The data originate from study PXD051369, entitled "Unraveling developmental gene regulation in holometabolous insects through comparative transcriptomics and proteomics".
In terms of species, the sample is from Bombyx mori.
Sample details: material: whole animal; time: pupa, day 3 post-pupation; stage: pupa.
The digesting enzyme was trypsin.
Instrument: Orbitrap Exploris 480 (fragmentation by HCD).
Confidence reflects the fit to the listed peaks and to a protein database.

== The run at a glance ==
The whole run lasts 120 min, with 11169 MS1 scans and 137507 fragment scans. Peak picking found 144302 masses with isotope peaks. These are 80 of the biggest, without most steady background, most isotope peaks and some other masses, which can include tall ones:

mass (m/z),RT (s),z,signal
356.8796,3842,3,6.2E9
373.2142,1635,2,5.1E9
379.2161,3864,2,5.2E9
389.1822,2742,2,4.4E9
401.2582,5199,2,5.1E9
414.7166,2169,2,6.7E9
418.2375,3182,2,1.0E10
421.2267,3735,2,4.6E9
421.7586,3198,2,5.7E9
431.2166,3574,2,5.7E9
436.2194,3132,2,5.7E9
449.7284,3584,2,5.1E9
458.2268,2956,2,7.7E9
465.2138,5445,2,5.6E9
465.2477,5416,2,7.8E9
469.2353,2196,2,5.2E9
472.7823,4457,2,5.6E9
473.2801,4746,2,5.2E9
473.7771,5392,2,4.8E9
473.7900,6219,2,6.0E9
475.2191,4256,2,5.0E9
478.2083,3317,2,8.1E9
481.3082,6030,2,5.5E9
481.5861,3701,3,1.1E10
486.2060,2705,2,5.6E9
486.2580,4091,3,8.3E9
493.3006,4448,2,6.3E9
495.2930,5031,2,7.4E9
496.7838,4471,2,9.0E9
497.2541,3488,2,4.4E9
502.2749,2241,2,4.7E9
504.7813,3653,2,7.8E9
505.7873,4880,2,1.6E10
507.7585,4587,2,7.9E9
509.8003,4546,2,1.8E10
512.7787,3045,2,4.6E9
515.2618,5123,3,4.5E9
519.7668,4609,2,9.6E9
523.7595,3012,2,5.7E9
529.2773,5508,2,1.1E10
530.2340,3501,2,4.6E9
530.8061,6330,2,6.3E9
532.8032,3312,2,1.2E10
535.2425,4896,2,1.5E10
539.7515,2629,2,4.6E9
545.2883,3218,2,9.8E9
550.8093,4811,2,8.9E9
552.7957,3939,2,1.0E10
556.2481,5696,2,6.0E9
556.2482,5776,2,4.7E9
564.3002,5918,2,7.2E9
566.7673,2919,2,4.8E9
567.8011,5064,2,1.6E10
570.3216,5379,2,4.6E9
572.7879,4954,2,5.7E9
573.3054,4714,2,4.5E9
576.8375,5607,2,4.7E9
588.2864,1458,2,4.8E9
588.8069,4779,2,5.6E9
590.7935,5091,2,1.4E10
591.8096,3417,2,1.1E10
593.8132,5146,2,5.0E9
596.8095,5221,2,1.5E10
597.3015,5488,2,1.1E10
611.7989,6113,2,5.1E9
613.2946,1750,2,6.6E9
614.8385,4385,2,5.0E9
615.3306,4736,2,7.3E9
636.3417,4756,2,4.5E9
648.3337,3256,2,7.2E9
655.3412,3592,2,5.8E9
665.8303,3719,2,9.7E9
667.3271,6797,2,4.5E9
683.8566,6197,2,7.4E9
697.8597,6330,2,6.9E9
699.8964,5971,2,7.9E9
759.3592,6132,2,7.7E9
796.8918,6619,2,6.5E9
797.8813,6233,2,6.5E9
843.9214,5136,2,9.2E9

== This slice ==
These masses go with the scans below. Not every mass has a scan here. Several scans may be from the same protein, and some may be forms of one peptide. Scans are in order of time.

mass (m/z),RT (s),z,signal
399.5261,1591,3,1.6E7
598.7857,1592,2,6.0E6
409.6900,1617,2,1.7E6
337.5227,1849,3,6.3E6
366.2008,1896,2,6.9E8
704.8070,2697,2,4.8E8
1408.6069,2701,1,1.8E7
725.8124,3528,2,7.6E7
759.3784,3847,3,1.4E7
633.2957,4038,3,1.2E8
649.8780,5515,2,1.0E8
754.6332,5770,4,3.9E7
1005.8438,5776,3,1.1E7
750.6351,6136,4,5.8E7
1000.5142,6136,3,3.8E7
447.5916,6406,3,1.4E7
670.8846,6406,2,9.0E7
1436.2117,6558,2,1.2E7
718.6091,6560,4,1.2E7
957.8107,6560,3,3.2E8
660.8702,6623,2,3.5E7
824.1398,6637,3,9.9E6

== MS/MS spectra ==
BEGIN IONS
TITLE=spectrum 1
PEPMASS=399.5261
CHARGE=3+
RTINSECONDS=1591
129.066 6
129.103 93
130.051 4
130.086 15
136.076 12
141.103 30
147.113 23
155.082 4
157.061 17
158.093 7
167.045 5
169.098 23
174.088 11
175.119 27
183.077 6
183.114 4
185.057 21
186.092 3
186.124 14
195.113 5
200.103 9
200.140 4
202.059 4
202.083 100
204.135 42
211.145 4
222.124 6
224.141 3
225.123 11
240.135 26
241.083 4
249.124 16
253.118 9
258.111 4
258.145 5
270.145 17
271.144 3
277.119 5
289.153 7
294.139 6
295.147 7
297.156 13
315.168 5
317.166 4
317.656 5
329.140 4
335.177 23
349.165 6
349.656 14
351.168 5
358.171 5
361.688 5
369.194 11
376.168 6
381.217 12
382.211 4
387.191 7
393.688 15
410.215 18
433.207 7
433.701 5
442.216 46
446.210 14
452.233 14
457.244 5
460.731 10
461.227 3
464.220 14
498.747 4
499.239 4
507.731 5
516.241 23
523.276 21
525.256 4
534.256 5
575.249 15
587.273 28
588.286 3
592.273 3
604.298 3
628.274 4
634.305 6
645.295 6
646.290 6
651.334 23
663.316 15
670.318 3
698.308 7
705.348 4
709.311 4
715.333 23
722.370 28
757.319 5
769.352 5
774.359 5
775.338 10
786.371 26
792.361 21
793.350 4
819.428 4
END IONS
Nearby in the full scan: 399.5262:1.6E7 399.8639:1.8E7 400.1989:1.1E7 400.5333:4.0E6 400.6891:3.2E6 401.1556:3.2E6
Annotated peaks: y1 147.113, y2 204.135, y3 335.177, y4 464.220, y5 592.273, y6 663.316, y7 792.361, y8^2 460.731, y9^2 525.256, b2 277.119, b4 534.256, y1-H2O 129.103, y1-NH3 130.086, y2-H2O 186.124, y3-H2O 317.166, y4-H2O 446.210, y5-NH3 575.249, y6-NH3 646.290, y7-H2O 774.359, y7-NH3 775.338, b4-H2O 516.241, b6-H2O 715.333, b6-H2O^2 358.171, a2 249.124, internal-EKE 387.191, internal-KEAQ 457.244
Sequences that fit: {"FEKEAQEMGK": "almost certain, 99%"}
From: Elongation factor 1-alpha (P29520)

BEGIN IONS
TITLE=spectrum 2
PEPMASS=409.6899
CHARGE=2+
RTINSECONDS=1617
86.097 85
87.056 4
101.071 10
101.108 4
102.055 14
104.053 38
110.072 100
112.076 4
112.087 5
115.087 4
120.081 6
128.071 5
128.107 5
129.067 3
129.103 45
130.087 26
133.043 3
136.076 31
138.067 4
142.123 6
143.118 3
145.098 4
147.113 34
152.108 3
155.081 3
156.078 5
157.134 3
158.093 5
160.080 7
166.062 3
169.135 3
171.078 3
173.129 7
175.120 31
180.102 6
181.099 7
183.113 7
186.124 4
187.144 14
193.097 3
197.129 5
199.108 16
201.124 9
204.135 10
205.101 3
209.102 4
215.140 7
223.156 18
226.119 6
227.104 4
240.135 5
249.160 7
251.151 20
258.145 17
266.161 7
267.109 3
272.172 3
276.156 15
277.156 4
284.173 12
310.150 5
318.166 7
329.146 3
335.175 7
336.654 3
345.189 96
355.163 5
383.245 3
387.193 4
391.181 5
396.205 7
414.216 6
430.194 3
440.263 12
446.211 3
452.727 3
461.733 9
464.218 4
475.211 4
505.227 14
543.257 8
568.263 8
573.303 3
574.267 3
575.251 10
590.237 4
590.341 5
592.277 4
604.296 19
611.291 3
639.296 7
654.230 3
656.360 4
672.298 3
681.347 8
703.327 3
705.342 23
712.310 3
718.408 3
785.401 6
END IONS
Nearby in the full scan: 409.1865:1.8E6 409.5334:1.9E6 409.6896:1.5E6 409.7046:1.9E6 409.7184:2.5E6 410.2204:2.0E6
Relative to scan 1, this peptide measures about 378.19 Da lighter. The peaks in common include that scan's y1, y2, y3, y4 and y5.
Annotated peaks: y1 147.113, y2 204.135, y3 335.175, y4 464.218, y5 592.277, b2 227.104, b3 355.163, y1-H2O 129.103, y1-NH3 130.087, y2-H2O 186.124, y4-H2O 446.211, y5-H2O 574.267, y5-NH3 575.251, a1 128.071, a2 199.108, imm(Q) 101.071, imm(K) 101.108, imm(E) 102.055, imm(M) 104.053
Sequences that fit: {"[Delta:H(2)C(2)]-EAQEMGK": "more likely than not, 70%"}
From: Elongation factor 1-alpha (P29520), if the peptide is right

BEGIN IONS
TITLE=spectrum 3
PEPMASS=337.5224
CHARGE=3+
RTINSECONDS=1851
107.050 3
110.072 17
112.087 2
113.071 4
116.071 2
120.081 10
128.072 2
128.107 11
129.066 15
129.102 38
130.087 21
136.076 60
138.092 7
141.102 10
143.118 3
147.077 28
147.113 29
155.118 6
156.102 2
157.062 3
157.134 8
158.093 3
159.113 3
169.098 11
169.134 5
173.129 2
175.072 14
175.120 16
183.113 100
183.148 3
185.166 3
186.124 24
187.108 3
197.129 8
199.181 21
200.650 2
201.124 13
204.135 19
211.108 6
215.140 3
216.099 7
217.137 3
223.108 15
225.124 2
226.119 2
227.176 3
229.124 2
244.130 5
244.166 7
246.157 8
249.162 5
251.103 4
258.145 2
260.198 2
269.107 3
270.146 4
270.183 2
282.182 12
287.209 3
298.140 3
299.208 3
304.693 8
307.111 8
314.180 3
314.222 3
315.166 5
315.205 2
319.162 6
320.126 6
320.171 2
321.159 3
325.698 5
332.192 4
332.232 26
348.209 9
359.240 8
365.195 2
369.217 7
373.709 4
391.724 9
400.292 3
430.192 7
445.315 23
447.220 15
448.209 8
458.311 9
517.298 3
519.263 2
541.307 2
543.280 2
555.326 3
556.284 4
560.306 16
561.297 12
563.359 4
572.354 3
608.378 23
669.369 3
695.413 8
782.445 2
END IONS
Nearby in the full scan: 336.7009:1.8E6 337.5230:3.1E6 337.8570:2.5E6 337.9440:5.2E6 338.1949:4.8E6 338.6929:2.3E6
Annotated peaks: y1 147.113, y2 332.232, y3 445.315, y4 608.378, y4^2 304.693, y5 695.413, y5^2 348.209, y6 782.445, y6^2 391.724, y1-H2O 129.102, y1-NH3 130.087, y2-H2O 314.222, y2-NH3 315.205, b2-H2O 211.108, b3-H2O 298.140, a2 201.124, imm(Y) 136.076
Sequences that fit: {"EVSSYIK[Carbamidomethyl]K": "more likely than not, 70%"}
From: Elongation factor 1-alpha (P29520), if the peptide is right

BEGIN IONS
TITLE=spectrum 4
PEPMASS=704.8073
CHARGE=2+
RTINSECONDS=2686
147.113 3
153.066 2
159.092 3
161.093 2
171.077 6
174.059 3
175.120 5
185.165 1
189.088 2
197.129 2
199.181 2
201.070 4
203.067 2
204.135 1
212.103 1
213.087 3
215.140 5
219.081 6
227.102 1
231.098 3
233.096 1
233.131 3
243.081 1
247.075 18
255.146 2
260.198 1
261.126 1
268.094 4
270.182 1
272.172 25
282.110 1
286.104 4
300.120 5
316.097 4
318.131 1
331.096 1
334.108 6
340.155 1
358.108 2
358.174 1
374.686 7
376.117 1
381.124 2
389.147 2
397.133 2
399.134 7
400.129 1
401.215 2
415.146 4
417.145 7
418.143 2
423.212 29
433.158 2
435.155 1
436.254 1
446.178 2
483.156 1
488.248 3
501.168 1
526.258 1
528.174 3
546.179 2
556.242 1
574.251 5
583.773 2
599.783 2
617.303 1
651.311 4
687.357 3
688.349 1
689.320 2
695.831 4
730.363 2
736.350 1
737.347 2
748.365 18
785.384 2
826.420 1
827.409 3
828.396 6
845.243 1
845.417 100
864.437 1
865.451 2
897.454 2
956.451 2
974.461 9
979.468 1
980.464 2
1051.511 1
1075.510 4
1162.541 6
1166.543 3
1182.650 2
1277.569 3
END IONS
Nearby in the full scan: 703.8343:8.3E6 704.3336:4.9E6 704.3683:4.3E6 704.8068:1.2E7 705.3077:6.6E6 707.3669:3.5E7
Annotated peaks: y1 175.120, y2 272.172, y3 401.215, y4 488.248, y5 651.311, y6 748.365, y6^2 374.686, y7 845.417, y7^2 423.212, y8 974.461, y9 1075.510, y10 1162.541, y11 1277.569, b2 247.075, b3 334.108, b4 435.155, y2-NH3 255.146, y7-H2O 827.409, y7-NH3 828.396, y8-H2O 956.451, b3-H2O 316.097, b4-H2O 417.145, a2 219.081, internal-ST-CO 161.093, internal-ST-H2O 171.077, internal-ST 189.088, internal-DS 203.067, internal-TE-H2O 213.087, internal-EP 227.102, internal-TE 231.098, internal-PY-CO 233.131, internal-PY 261.126, internal-STE-H2O 300.120, internal-STE 318.131, internal-DSTE 433.158, internal-PPYSE 574.251
Sequences that fit: {"MDSTEPPYSEPR": "almost certain, 99%"}
From: Elongation factor 1-alpha (P29520)

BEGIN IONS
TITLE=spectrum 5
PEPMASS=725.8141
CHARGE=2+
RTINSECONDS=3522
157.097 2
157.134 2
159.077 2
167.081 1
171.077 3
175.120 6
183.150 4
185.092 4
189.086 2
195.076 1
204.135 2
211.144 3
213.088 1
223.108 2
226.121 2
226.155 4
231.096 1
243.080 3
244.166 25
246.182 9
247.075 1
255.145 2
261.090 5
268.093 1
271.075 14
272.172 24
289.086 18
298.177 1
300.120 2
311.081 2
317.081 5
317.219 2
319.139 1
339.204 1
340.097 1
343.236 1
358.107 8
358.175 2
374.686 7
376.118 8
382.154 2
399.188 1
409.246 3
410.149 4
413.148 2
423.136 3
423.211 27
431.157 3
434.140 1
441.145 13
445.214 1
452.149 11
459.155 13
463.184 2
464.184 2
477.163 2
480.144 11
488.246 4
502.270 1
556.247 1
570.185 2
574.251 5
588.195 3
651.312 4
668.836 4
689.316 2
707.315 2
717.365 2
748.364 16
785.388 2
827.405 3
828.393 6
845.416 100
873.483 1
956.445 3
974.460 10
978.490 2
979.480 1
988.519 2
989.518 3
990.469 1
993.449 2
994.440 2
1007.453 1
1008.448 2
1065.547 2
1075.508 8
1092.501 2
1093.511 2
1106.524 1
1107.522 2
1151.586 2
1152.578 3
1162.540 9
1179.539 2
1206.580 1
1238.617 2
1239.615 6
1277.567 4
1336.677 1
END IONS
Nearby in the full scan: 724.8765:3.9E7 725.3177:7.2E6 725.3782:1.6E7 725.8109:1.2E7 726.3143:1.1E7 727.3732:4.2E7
Relative to scan 4, this peptide measures about 42.01 Da heavier. Recurring here: that scan's y6, y6^2, y7, y7^2, y8, y9, y10 and y11. Shifted by that mass: that scan's b2 to 289.086, b3 to 376.118, b4 to 477.163.
Annotated peaks: y1 175.120, y2 272.172, y4 488.246, y5 651.312, y6 748.364, y6^2 374.686, y7 845.416, y7^2 423.211, y8 974.460, y9 1075.508, y10 1162.540, y11 1277.567, b2 289.086, b3 376.118, b4 477.163, y2-NH3 255.145, y7-H2O 827.405, y7-NH3 828.393, y8-H2O 956.445, b2-H2O 271.075, b3-H2O 358.107, b4-H2O 459.155, b5-H2O 588.195, a2 261.090, internal-ST-H2O 171.077, internal-ST 189.086, internal-TE-H2O 213.088, internal-TE 231.096, internal-PPY 358.175, internal-PPYSE 574.251
Sequences that fit: {"[Delta:H(2)C(2)]-M[Oxidation]DSTEPPYSEPR": "highly likely, 90%"}
From: Elongation factor 1-alpha (P29520)

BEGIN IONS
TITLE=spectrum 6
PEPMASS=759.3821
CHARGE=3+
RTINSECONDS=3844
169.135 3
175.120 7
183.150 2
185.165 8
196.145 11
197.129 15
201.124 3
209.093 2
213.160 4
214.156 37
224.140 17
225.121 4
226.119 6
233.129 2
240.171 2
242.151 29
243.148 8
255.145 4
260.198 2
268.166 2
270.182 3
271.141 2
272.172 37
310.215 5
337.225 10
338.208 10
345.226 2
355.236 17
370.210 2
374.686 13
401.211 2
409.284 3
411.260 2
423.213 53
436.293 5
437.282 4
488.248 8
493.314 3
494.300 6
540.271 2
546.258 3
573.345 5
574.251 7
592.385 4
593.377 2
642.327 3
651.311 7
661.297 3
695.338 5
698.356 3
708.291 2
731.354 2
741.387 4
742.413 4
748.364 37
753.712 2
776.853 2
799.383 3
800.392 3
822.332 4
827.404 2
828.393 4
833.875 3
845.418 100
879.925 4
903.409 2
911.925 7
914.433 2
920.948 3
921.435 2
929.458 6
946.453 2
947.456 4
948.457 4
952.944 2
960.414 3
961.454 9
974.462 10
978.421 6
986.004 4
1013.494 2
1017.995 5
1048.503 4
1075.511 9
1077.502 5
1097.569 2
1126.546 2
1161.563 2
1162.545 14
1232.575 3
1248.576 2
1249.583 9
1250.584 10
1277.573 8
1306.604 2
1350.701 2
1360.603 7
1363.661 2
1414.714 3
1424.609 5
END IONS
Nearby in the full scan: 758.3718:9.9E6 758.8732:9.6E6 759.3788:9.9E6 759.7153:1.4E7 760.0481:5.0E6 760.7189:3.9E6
Compared with scan 5, the neutral mass is about 825.51 Da heavier. Recurring here: that scan's y6, y6^2, y7, y7^2, y8, y9, y10 and y11.
Annotated peaks: y1 175.120, y2 272.172, y3 401.211, y4 488.248, y5 651.311, y6 748.364, y6^2 374.686, y7 845.418, y7^2 423.213, y8 974.462, y9 1075.511, y10 1162.545, y11 1277.573, y12 1424.609, y13^2 776.853, y14^2 833.875, y16^2 911.925, y17^2 961.454, y18^2 1017.995, b2 242.151, b3 355.236, y2-NH3 255.145, y7-H2O 827.404, y7-NH3 828.393, y12-CH4SO 1360.603, y16-CH4SO^2 879.925, y16-NH3^2 903.409, y17-NH3^2 952.944, y18-CH4SO^2 986.004, b2-H2O 224.140, b2-NH3 225.121, b3-H2O 337.225, b3-NH3 338.208, b4-H2O 436.293, b4-NH3 437.282, b5-H2O 493.314, b5-NH3 494.300, b6-H2O 592.385, b10-NH3 1097.569, b17-H2O^2 929.458, a2 214.156, p-NH3^3 753.712, internal-IV-CO 185.165, internal-IV 213.160, internal-NK 243.148, internal-IVG 270.182, internal-GVN 271.141, internal-VGVN 370.210, internal-PPYSE 574.251
Sequences that fit: {"QLIVGVNKM[Oxidation]DSTEPPYSEPR": "almost certain, 99%"}
From: Elongation factor 1-alpha (P29520)
Further peaks fit a co-eluting peptide: GPISNTFSATYTEK [z=2] - b3 268.166, y4 540.271, y7 799.383, y8 946.453, y11 1248.576

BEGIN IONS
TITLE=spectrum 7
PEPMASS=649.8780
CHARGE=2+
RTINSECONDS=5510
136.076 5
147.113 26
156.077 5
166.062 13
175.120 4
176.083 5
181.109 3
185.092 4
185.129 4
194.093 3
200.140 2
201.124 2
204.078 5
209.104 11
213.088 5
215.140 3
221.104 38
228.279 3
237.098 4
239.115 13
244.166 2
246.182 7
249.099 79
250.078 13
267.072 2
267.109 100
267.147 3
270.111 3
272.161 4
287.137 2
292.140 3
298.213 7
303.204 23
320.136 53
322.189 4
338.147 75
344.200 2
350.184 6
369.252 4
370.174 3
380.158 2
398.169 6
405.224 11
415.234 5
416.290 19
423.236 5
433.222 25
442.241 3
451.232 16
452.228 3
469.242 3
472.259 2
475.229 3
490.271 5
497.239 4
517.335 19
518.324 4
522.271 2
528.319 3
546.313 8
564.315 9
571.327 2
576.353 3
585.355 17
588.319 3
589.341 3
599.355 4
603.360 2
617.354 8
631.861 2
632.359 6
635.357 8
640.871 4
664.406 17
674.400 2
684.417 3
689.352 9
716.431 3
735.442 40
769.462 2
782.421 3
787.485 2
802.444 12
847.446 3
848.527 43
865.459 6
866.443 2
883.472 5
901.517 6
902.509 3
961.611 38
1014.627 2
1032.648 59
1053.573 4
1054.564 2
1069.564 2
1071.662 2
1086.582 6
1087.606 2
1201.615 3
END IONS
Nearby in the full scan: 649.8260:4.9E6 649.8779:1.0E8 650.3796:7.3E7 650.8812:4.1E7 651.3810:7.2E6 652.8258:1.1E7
Annotated peaks: y1 147.113, y2 246.182, y3 303.204, y4 416.290, y5 517.335, y6 664.406, y7 735.442, y8 848.527, y9 961.611, y10 1032.648, y11^2 585.355, b2 267.109, b3 338.147, b4 451.232, b5 564.315, b6 635.357, b7 782.421, b8 883.472, b8^2 442.241, b10 1053.573, y10-H2O 1014.627, y11-H2O^2 576.353, b2-H2O 249.099, b3-H2O 320.136, b4-H2O 433.222, b8-H2O 865.459, a2 239.115, a4 423.236, p-H2O^2 640.871, internal-HA-CO 181.109, internal-AL 185.129, internal-HA 209.104, internal-TL 215.140, internal-TLG 272.161, internal-ALL 298.213, internal-HAL 322.189, internal-ALLA 369.252
Sequences that fit: {"EHALLAFTLGVK": "almost certain, 99%"}
From: Elongation factor 1-alpha (P29520)

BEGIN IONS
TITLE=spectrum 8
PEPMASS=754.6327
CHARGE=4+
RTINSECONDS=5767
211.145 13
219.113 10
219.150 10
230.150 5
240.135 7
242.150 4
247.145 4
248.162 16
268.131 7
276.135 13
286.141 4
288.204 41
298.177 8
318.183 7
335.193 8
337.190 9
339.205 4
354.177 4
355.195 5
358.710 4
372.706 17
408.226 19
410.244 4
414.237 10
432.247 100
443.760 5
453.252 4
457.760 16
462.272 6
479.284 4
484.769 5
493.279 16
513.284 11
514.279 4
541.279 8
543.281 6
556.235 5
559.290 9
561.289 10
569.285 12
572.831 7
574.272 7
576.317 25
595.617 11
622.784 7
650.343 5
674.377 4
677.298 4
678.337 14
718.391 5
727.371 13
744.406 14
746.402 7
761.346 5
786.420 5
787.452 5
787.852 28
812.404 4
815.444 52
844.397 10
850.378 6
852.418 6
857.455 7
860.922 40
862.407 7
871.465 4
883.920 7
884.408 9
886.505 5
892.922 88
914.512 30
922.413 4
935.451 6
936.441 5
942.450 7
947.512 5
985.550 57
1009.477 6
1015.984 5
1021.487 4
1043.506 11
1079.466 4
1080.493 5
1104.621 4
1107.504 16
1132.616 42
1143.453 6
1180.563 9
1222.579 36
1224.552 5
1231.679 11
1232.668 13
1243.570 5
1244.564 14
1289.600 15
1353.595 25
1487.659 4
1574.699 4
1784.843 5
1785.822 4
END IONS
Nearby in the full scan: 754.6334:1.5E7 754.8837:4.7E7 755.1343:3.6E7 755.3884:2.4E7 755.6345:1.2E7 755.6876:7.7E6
Annotated peaks: y2 248.162, y3 335.193, y4 432.247, y5 561.289, y6 674.377, y8 935.451, y10 1107.504, y11 1244.564, y11^2 622.784, y13 1487.659, y14 1574.699, y14^2 787.852, y15^2 844.397, y16 1784.843, y16^2 892.922, y16^3 595.617, y17^2 942.450, y18^2 1015.984, b4 462.272, b5 576.317, b6^2 337.190, b7 744.406, b7^2 372.706, b8 815.444, b8^2 408.226, b9 914.512, b9^2 457.760, b10 985.550, b10^2 493.279, b11 1132.616, b12 1231.679, y2-H2O 230.150, y4-H2O 414.237, y5-H2O 543.281, y10-CH4SO 1043.506, y11-CH4SO 1180.563, y16-CH4SO^2 860.922, y16-H2O^2 883.920, y16-NH3^2 884.408, b5-NH3 559.290, b10-NH3^2 484.769, a8 787.452, a11 1104.621, internal-PI 211.145, internal-AF 219.113, internal-FV-CO 219.150, internal-PAA 240.135, internal-AAV 242.150, internal-FV 247.145, internal-PST-H2O 268.131, internal-PST 286.141, internal-PIS 298.177, internal-VAF 318.183, internal-PAAV 339.205, internal-NPAA 354.177, internal-PAAVA 410.244, internal-PISGW 541.279, internal-PISGWH 678.337
Sequences that fit: {"KIGYNPAAVAFVPISGWHGDNM[Oxidation]LEPSTK": "almost certain, 99%"}
From: Elongation factor 1-alpha (P29520)

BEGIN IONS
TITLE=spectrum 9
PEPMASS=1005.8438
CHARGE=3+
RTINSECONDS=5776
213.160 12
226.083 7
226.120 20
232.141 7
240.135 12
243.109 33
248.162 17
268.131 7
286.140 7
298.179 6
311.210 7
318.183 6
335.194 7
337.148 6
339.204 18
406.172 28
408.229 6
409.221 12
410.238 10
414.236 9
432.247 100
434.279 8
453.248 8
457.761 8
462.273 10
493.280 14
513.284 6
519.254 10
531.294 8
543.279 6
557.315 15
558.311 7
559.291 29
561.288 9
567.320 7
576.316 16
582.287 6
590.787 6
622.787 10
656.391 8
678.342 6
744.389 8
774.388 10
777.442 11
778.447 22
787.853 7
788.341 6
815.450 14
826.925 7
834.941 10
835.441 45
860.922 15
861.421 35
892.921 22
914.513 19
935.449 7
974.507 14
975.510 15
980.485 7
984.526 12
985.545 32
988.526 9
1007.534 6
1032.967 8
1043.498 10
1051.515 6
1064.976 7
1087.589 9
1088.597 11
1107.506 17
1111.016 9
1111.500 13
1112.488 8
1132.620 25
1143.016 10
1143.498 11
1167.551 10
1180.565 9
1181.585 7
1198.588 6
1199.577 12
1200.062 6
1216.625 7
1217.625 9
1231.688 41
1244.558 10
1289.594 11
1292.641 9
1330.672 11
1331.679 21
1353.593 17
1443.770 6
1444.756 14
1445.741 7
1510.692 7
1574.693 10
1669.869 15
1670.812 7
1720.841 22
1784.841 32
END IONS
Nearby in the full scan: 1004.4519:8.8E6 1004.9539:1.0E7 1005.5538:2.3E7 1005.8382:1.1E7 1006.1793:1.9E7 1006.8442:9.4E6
The same neutral mass as scan 8, at another charge and at about the same time. The peaks in common include that scan's y8, y10, y11, y11^2, y14, y14^2, y16 and y16^2.
Annotated peaks: y2 248.162, y3 335.194, y4 432.247, y5 561.288, y8 935.449, y10 1107.506, y11 1244.558, y11^2 622.787, y14 1574.693, y14^2 787.853, y16 1784.841, y16^2 892.921, y19^2 1051.515, b4 462.273, b5 576.316, b8 815.450, b8^2 408.229, b9 914.513, b9^2 457.761, b10 985.545, b10^2 493.280, b11 1132.620, b12 1231.688, b24^2 1292.641, y4-H2O 414.236, y5-H2O 543.279, y10-CH4SO 1043.498, y11-CH4SO 1180.565, y11-CH4SO^2 590.787, y14-CH4SO 1510.692, y16-CH4SO 1720.841, y16-CH4SO^2 860.922, b5-H2O 558.311, b5-NH3 559.291, a4 434.279, internal-PAA 240.135, internal-PST-H2O 268.131, internal-PST 286.140, internal-PIS 298.179, internal-VAF 318.183, internal-PAAV 339.204, internal-PAAVAF 557.315, internal-PISGWH 678.342
Sequences that fit: {"KIGYNPAAVAFVPISGWHGDNM[Oxidation]LEPSTK": "almost certain, 99%"}
From: Elongation factor 1-alpha (P29520)

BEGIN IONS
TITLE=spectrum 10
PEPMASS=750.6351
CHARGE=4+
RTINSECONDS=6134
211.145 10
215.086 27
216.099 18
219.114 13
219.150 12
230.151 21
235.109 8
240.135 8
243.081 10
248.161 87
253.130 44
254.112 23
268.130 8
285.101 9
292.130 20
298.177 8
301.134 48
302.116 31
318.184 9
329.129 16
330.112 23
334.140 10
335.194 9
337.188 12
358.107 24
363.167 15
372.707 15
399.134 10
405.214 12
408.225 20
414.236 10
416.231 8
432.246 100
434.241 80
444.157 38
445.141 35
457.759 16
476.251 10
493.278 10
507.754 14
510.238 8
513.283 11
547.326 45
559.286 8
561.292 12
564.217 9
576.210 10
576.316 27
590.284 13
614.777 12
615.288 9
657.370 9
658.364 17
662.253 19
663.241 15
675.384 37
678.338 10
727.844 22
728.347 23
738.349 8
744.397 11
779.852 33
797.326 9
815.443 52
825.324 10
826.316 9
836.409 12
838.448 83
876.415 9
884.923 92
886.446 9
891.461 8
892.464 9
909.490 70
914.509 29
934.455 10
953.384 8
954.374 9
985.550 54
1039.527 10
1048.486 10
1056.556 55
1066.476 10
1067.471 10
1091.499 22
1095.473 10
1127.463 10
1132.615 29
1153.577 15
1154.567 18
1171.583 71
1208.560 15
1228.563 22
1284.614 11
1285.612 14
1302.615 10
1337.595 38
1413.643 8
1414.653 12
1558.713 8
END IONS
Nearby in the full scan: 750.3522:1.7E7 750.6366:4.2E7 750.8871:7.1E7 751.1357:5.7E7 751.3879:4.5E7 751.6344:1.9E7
Relative to scan 8, this peptide measures about 15.99 Da lighter. Shared peaks include scan 8's b9^2, b10, b10^2, b11, y2, y3, y4 and y5. Moved by the same mass, divided by the ion's charge: that scan's y10 to 1091.499, y11 to 1228.563, y14 to 1558.713, y14^2 to 779.852, y16^2 to 884.923.
Annotated peaks: y2 248.161, y3 335.194, y4 432.246, y5 561.292, y10 1091.499, y11 1228.563, y12 1414.653, y14 1558.713, y14^2 779.852, y16^2 884.923, y16^3 590.284, y17^2 934.455, b5 576.316, b6^2 337.188, b7^2 372.707, b8 815.443, b8^2 408.225, b9 914.509, b9^2 457.759, b10 985.550, b10^2 493.278, b11 1132.615, y2-H2O 230.151, y4-H2O 414.236, y16-NH3^2 876.415, b5-NH3 559.286, b22-H2O^2 1154.567, internal-PAA 240.135, internal-PIS 298.177, internal-VAF 318.184, internal-PISGWH 678.338
Sequences that fit: {"KIGYNPAAVAFVPISGWHGDNMLEPSTK": "almost certain, 99%"}
From: Elongation factor 1-alpha (P29520)

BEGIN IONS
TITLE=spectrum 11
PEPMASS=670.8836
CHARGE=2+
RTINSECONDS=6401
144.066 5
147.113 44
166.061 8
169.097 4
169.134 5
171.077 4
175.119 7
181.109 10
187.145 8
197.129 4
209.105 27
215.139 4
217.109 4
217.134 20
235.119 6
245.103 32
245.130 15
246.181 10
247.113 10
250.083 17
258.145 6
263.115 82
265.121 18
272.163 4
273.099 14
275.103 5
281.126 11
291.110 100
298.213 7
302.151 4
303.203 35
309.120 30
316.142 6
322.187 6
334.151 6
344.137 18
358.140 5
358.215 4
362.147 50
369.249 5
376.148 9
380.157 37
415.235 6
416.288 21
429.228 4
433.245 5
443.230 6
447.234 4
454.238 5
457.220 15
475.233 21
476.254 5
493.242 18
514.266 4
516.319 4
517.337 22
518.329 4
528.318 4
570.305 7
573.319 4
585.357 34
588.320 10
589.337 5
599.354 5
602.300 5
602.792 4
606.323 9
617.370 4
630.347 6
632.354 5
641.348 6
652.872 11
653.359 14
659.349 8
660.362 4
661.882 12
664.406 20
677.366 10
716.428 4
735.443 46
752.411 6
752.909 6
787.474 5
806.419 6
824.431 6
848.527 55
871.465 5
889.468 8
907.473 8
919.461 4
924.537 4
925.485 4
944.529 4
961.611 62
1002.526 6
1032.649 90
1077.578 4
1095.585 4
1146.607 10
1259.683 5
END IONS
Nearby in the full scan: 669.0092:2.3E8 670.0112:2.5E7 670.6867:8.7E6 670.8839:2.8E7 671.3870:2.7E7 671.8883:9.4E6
Relative to scan 7, this peptide measures about 42.01 Da heavier. Shared peaks include that scan's y4, y5, y6, y7, y8, y9, y10 and y11^2. Shifted by that mass: that scan's b2 to 309.120, b3 to 380.157, b4 to 493.242, b5 to 606.323, b6 to 677.366.
Annotated peaks: y1 147.113, y2 246.181, y3 303.203, y4 416.288, y5 517.337, y6 664.406, y7 735.443, y8 848.527, y9 961.611, y10 1032.649, y11^2 585.357, b2 309.120, b3 380.157, b4 493.242, b5 606.323, b6 677.366, b7 824.431, b8 925.485, b10 1095.585, b2-H2O 291.110, b3-H2O 362.147, b4-H2O 475.233, b5-H2O 588.320, b6-H2O 659.349, b7-H2O 806.419, b8-H2O 907.473, b8-H2O^2 454.238, b10-H2O 1077.578, a1 144.066, a2 281.126, p-H2O^2 661.882, internal-HA-CO 181.109, internal-TL-CO 187.145, internal-TL-H2O 197.129, internal-HA 209.105, internal-TL 215.139, internal-TLG 272.163, internal-ALL 298.213, internal-HAL 322.187, internal-ALLA 369.249, internal-LAFT 433.245
Sequences that fit: {"[Acetyl]-EHALLAFTLGVK": "more likely than not, 80%"}
From: Elongation factor 1-alpha (P29520), if the peptide is right

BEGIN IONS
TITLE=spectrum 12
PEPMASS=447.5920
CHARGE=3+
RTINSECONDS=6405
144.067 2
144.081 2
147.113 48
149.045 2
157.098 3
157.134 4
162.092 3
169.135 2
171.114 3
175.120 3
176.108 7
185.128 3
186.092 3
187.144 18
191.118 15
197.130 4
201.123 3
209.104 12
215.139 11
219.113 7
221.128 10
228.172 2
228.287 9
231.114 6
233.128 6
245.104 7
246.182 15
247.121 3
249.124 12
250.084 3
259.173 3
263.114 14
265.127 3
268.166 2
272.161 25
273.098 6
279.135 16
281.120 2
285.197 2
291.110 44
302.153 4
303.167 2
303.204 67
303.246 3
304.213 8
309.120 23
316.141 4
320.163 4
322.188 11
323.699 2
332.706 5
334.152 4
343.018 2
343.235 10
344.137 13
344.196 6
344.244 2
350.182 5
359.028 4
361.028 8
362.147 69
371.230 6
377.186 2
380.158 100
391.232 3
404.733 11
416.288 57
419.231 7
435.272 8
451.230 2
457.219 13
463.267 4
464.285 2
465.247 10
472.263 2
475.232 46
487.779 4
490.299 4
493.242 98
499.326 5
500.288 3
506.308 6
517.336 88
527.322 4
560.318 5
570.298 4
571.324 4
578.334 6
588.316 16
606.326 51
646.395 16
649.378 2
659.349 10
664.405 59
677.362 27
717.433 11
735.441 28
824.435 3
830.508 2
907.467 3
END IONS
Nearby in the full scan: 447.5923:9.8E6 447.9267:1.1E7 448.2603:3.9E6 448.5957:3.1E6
Relative to scan 7, this peptide measures about 42.01 Da heavier. Recurring here: that scan's y1, y2, y3, y4, y5, y6 and y7. Moved by the same mass: scan 7's b2 to 309.120, b3 to 380.158, b4 to 493.242, b5 to 606.326, b6 to 677.362.
Annotated peaks: y1 147.113, y2 246.182, y3 303.204, y4 416.288, y5 517.336, y5^2 259.173, y6 664.405, y6^2 332.706, y7 735.441, b2 309.120, b3 380.158, b4 493.242, b5 606.326, b6 677.362, b7 824.435, y2-H2O 228.172, y5-H2O 499.326, y6-H2O 646.395, y6-H2O^2 323.699, y7-H2O 717.433, b2-H2O 291.110, b3-H2O 362.147, b4-H2O 475.232, b5-H2O 588.316, b6-H2O 659.349, b8-H2O 907.467, a1 144.067, a4 465.247, a5 578.334, internal-GV 157.098, internal-AL-CO 157.134, internal-LG 171.114, internal-AL 185.128, internal-TL-CO 187.144, internal-AF-CO 191.118, internal-TL-H2O 197.130, internal-HA 209.104, internal-TL 215.139, internal-AF 219.113, internal-FT-CO 221.128, internal-FT-H2O 231.114, internal-FT 249.124, internal-TLG 272.161, internal-AFT-H2O 302.153, internal-AFT 320.163, internal-HAL 322.188, internal-TLGV 371.230, internal-FTLG 419.231, internal-HALL 435.272
Sequences that fit: {"[Acetyl]-EHALLAFTLGVK": "highly likely, 85%"}
From: Elongation factor 1-alpha (P29520)

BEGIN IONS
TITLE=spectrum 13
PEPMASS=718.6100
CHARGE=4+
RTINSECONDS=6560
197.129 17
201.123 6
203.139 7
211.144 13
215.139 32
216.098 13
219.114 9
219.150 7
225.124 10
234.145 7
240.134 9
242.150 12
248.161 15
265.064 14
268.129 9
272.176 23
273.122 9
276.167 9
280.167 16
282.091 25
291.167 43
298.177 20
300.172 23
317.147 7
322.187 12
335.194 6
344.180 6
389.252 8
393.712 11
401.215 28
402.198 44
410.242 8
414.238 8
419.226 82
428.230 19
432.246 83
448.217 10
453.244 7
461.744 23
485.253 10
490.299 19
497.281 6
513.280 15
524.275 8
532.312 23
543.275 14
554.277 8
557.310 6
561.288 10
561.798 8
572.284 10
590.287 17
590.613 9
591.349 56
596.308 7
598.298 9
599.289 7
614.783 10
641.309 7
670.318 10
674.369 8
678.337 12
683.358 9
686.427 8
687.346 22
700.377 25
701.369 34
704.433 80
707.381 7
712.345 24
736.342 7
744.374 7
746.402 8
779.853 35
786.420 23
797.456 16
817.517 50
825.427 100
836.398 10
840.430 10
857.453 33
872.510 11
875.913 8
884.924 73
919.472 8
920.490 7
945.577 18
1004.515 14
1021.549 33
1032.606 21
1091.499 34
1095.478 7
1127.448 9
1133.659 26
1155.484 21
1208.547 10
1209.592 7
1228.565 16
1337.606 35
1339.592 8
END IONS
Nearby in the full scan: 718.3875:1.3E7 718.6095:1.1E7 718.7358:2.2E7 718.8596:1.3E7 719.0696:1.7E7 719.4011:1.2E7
Against scan 10, this peptide measures about 128.10 Da lighter. Recurring here: that scan's y3, y4, y5, y10, y11, y14^2, y16^2 and y16^3. Moved by the same mass: that scan's b5 to 448.217 (b4 here), b8 to 687.346 (b7 here), b9 to 786.420 (b8 here), b10 to 857.453 (b9 here), b11 to 1004.515 (b10 here).
Annotated peaks: y2 248.161, y3 335.194, y4 432.246, y5 561.288, y6 674.369, y8 919.472, y10 1091.499, y11 1228.565, y11^2 614.783, y13^2 736.342, y14^2 779.853, y15^2 836.398, y16^2 884.924, y16^3 590.287, b4 448.217, b7 687.346, b8 786.420, b9 857.453, b10 1004.515, y4-H2O 414.238, y5-H2O 543.275, y16-H2O^2 875.913, b6-H2O 598.298, b6-NH3 599.289, b7-NH3 670.318, b9-NH3 840.430, internal-PAA 240.134, internal-AAV 242.150, internal-PIS-H2O 280.167, internal-PIS 298.177, internal-PAAVA 410.242, internal-PAAVAF 557.310, internal-PISGWH 678.337
Sequences that fit: {"IGYNPAAVAFVPISGWHGDNMLEPSTK": "almost certain, 99%"}
From: Elongation factor 1-alpha (P29520)

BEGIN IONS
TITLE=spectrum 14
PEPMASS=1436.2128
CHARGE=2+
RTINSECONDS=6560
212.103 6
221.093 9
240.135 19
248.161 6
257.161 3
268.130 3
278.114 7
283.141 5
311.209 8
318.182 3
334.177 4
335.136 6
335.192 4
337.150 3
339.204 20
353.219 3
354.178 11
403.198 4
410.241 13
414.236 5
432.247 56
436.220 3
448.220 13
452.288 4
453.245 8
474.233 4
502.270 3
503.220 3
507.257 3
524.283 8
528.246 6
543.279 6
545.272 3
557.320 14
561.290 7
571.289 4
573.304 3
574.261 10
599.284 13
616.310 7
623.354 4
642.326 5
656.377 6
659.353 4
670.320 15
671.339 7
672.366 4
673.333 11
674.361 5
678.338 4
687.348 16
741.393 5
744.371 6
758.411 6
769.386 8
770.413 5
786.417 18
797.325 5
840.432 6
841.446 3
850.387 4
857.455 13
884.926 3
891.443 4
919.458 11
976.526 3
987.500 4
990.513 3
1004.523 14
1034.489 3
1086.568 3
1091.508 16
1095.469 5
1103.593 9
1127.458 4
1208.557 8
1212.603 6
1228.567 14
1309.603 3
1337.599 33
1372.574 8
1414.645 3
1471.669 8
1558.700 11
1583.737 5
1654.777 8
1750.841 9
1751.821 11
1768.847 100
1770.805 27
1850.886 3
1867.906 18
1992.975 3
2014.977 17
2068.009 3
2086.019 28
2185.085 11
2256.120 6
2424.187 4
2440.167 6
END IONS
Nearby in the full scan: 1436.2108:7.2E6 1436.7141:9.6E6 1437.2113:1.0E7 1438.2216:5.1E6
The same neutral mass as scan 13, in a different charge state and at about the same time. Shared peaks include scan 13's y2, y3, y4, y5, y8, y10, y11 and y16^2.
Annotated peaks: y2 248.161, y3 335.192, y4 432.247, y5 561.290, y8 919.458, y9 1034.489, y10 1091.508, y11 1228.567, y12 1414.645, y13 1471.669, y14 1558.700, y16 1768.847, y16^2 884.926, y17 1867.906, y18 2014.977, y19 2086.019, y20 2185.085, y21 2256.120, y23^2 1212.603, b3 334.177, b4 448.220, b5 545.272, b6 616.310, b7 687.348, b8 786.417, b9 857.455, b10 1004.523, b11 1103.593, b23 2440.167, y4-H2O 414.236, y5-H2O 543.279, y16-H2O 1750.841, y16-NH3 1751.821, y17-NH3 1850.886, y19-H2O 2068.009, b5-NH3 528.246, b6-NH3 599.284, b7-NH3 670.320, b8-NH3 769.386, b9-NH3 840.432, b10-NH3 987.500, b11-NH3 1086.568, a7 659.353, a10 976.526, internal-NP 212.103, internal-GY 221.093, internal-PAA 240.135, internal-YN 278.114, internal-NPA 283.141, internal-VAF 318.182, internal-GYN 335.136, internal-PAAV 339.204, internal-NPAA 354.178, internal-PAAVA 410.241, internal-PISGWH 678.338
Sequences that fit: {"IGYNPAAVAFVPISGWHGDNMLEPSTK": "almost certain, 99%"}
From: Elongation factor 1-alpha (P29520)

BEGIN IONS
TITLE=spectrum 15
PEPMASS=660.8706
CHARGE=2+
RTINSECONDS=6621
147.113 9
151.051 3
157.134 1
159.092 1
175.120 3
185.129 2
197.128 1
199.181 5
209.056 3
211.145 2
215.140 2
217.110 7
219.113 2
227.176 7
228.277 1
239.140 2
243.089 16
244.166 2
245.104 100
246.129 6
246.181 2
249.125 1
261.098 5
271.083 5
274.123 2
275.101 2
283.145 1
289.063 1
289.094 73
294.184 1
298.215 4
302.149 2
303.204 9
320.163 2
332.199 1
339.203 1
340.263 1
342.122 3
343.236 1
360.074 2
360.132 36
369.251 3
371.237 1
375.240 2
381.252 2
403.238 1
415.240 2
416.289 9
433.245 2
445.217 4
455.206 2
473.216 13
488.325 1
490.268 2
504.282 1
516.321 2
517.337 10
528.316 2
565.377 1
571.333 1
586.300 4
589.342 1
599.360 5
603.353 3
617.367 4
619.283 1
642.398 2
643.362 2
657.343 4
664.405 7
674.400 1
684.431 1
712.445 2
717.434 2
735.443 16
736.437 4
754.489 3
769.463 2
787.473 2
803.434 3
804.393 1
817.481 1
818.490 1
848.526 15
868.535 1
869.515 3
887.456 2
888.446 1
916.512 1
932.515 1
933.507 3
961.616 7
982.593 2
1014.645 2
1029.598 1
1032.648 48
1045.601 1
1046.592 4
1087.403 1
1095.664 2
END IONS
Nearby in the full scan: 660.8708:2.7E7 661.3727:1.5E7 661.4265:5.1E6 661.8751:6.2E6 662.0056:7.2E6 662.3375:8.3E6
Compared with scan 7, the neutral mass is about 21.99 Da heavier. Recurring here: that scan's y3, y4, y5, y6, y7, y8, y9 and y10. Moved by the same mass: scan 7's b2 to 289.094, b3 to 360.132, b4 to 473.216, b5 to 586.300, b6 to 657.343.
Annotated peaks: y1 147.113, y2 246.181, y3 303.204, y4 416.289, y5 517.337, y6 664.405, y7 735.443, y8 848.526, y9 961.616, y10 1032.648, b2 289.094, b3 360.132, b4 473.216, b5 586.300, b6 657.343, b7 804.393, y7-H2O 717.434, y10-H2O 1014.645, b2-H2O 271.083, b3-H2O 342.122, b4-H2O 455.206, b6-H2O^2 320.163, b8-H2O 887.456, a2 261.098, a4 445.217, internal-AL-CO 157.134, internal-AL 185.129, internal-TL-H2O 197.128, internal-LL-CO 199.181, internal-TL 215.140, internal-AF 219.113, internal-LL 227.176, internal-FT 249.125, internal-ALL 298.215, internal-LAF 332.199, internal-ALLA 369.251, internal-LAFT 433.245
Sequences that fit: {"EHALLAFTLGVK plus a sodium ion in place of a proton (+21.982 Da), site not determined": "highly likely, 90%"}
From: Elongation factor 1-alpha (P29520)

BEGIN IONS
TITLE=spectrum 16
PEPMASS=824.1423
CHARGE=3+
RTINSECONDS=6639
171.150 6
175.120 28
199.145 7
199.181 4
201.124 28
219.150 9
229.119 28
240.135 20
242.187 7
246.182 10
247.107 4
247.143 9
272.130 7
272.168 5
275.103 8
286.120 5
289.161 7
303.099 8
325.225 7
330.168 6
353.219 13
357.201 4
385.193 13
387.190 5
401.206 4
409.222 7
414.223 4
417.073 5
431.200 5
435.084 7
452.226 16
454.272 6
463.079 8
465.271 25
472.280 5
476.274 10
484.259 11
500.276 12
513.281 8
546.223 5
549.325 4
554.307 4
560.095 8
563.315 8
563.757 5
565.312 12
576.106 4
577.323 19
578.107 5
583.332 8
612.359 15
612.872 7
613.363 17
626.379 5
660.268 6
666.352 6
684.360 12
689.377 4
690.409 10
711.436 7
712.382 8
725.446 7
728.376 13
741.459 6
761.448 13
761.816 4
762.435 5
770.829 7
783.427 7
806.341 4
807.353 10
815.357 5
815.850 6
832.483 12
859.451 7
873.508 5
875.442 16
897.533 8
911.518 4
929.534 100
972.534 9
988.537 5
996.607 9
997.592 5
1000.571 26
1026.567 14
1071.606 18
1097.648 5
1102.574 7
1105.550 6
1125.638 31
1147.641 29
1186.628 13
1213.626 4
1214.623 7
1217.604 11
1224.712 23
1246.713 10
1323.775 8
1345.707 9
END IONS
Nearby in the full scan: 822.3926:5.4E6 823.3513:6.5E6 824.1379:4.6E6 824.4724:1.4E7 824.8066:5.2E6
Annotated peaks: y2 246.182, y4 476.274, y5 577.323, y5^2 289.161, y6 690.409, y7 761.448, y8 832.483, y9 929.534, y9^2 465.271, y10 1000.571, y11 1147.641, y12 1246.713, b2 229.119, b3 330.168, b4 387.190, b5 500.276, b6 613.363, b7 741.459, b10 1026.567, b11 1125.638, b12 1224.712, b13 1323.775, y9-H2O 911.518, y11-H2O^2 565.312, b15-H2O^2 762.435, a2 201.124, a5 472.280, a11 1097.648, internal-VV-CO 171.150, internal-VV 199.145, internal-VF-CO 219.150, internal-APA 240.135, internal-LK 242.187, internal-VF 247.143, internal-PAAI 353.219, internal-PGMV 385.193, internal-ETGI 401.206, internal-PGMVV 484.259, internal-PGMVVV 583.332
Sequences that fit: {"VETGILKPGMVVVFAPAAITTEVK": "almost certain, 99%"}
From: a variant or close relative of Elongation factor 1-alpha (P29520)

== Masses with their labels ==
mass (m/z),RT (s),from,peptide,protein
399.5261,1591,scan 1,FEKEAQEMGK,Elongation factor 1-alpha (P29520)
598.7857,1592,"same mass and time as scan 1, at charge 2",FEKEAQEMGK,Elongation factor 1-alpha (P29520)
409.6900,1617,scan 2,[Delta:H(2)C(2)]-EAQEMGK (uncertain),"Elongation factor 1-alpha (P29520), if the peptide is right"
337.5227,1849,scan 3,EVSSYIK[Carbamidomethyl]K (uncertain),"Elongation factor 1-alpha (P29520), if the peptide is right"
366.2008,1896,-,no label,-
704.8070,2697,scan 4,MDSTEPPYSEPR,Elongation factor 1-alpha (P29520)
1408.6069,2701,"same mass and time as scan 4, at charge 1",MDSTEPPYSEPR,Elongation factor 1-alpha (P29520)
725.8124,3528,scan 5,[Delta:H(2)C(2)]-M[Oxidation]DSTEPPYSEPR,Elongation factor 1-alpha (P29520)
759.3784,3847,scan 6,QLIVGVNKM[Oxidation]DSTEPPYSEPR,Elongation factor 1-alpha (P29520)
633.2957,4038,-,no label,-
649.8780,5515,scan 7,EHALLAFTLGVK,Elongation factor 1-alpha (P29520)
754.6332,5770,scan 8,KIGYNPAAVAFVPISGWHGDNM[Oxidation]LEPSTK,Elongation factor 1-alpha (P29520)
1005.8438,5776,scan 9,KIGYNPAAVAFVPISGWHGDNM[Oxidation]LEPSTK,Elongation factor 1-alpha (P29520)
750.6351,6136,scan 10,KIGYNPAAVAFVPISGWHGDNMLEPSTK,Elongation factor 1-alpha (P29520)
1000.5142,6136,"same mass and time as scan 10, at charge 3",KIGYNPAAVAFVPISGWHGDNMLEPSTK,Elongation factor 1-alpha (P29520)
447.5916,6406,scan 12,[Acetyl]-EHALLAFTLGVK,Elongation factor 1-alpha (P29520)
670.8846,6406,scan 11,[Acetyl]-EHALLAFTLGVK (uncertain),"Elongation factor 1-alpha (P29520), if the peptide is right"
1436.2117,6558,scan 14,IGYNPAAVAFVPISGWHGDNMLEPSTK,Elongation factor 1-alpha (P29520)
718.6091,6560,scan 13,IGYNPAAVAFVPISGWHGDNMLEPSTK,Elongation factor 1-alpha (P29520)
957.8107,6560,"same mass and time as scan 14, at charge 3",IGYNPAAVAFVPISGWHGDNMLEPSTK,Elongation factor 1-alpha (P29520)
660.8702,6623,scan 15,EHALLAFTLGVK with a sodium ion in place of a proton (+21.982 Da) (unlocalised),Elongation factor 1-alpha (P29520)
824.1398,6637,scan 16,VETGILKPGMVVVFAPAAITTEVK,a variant or close relative of Elongation factor 1-alpha (P29520)

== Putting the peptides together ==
- Scans 1, 4, 5, 6, 7, 8, 9, 10, 12, 13, 14, 15 and 16: 7 peptides of Elongation factor 1-alpha (P29520) or of its close relatives. Scans 2, 3 and 11 may belong here too.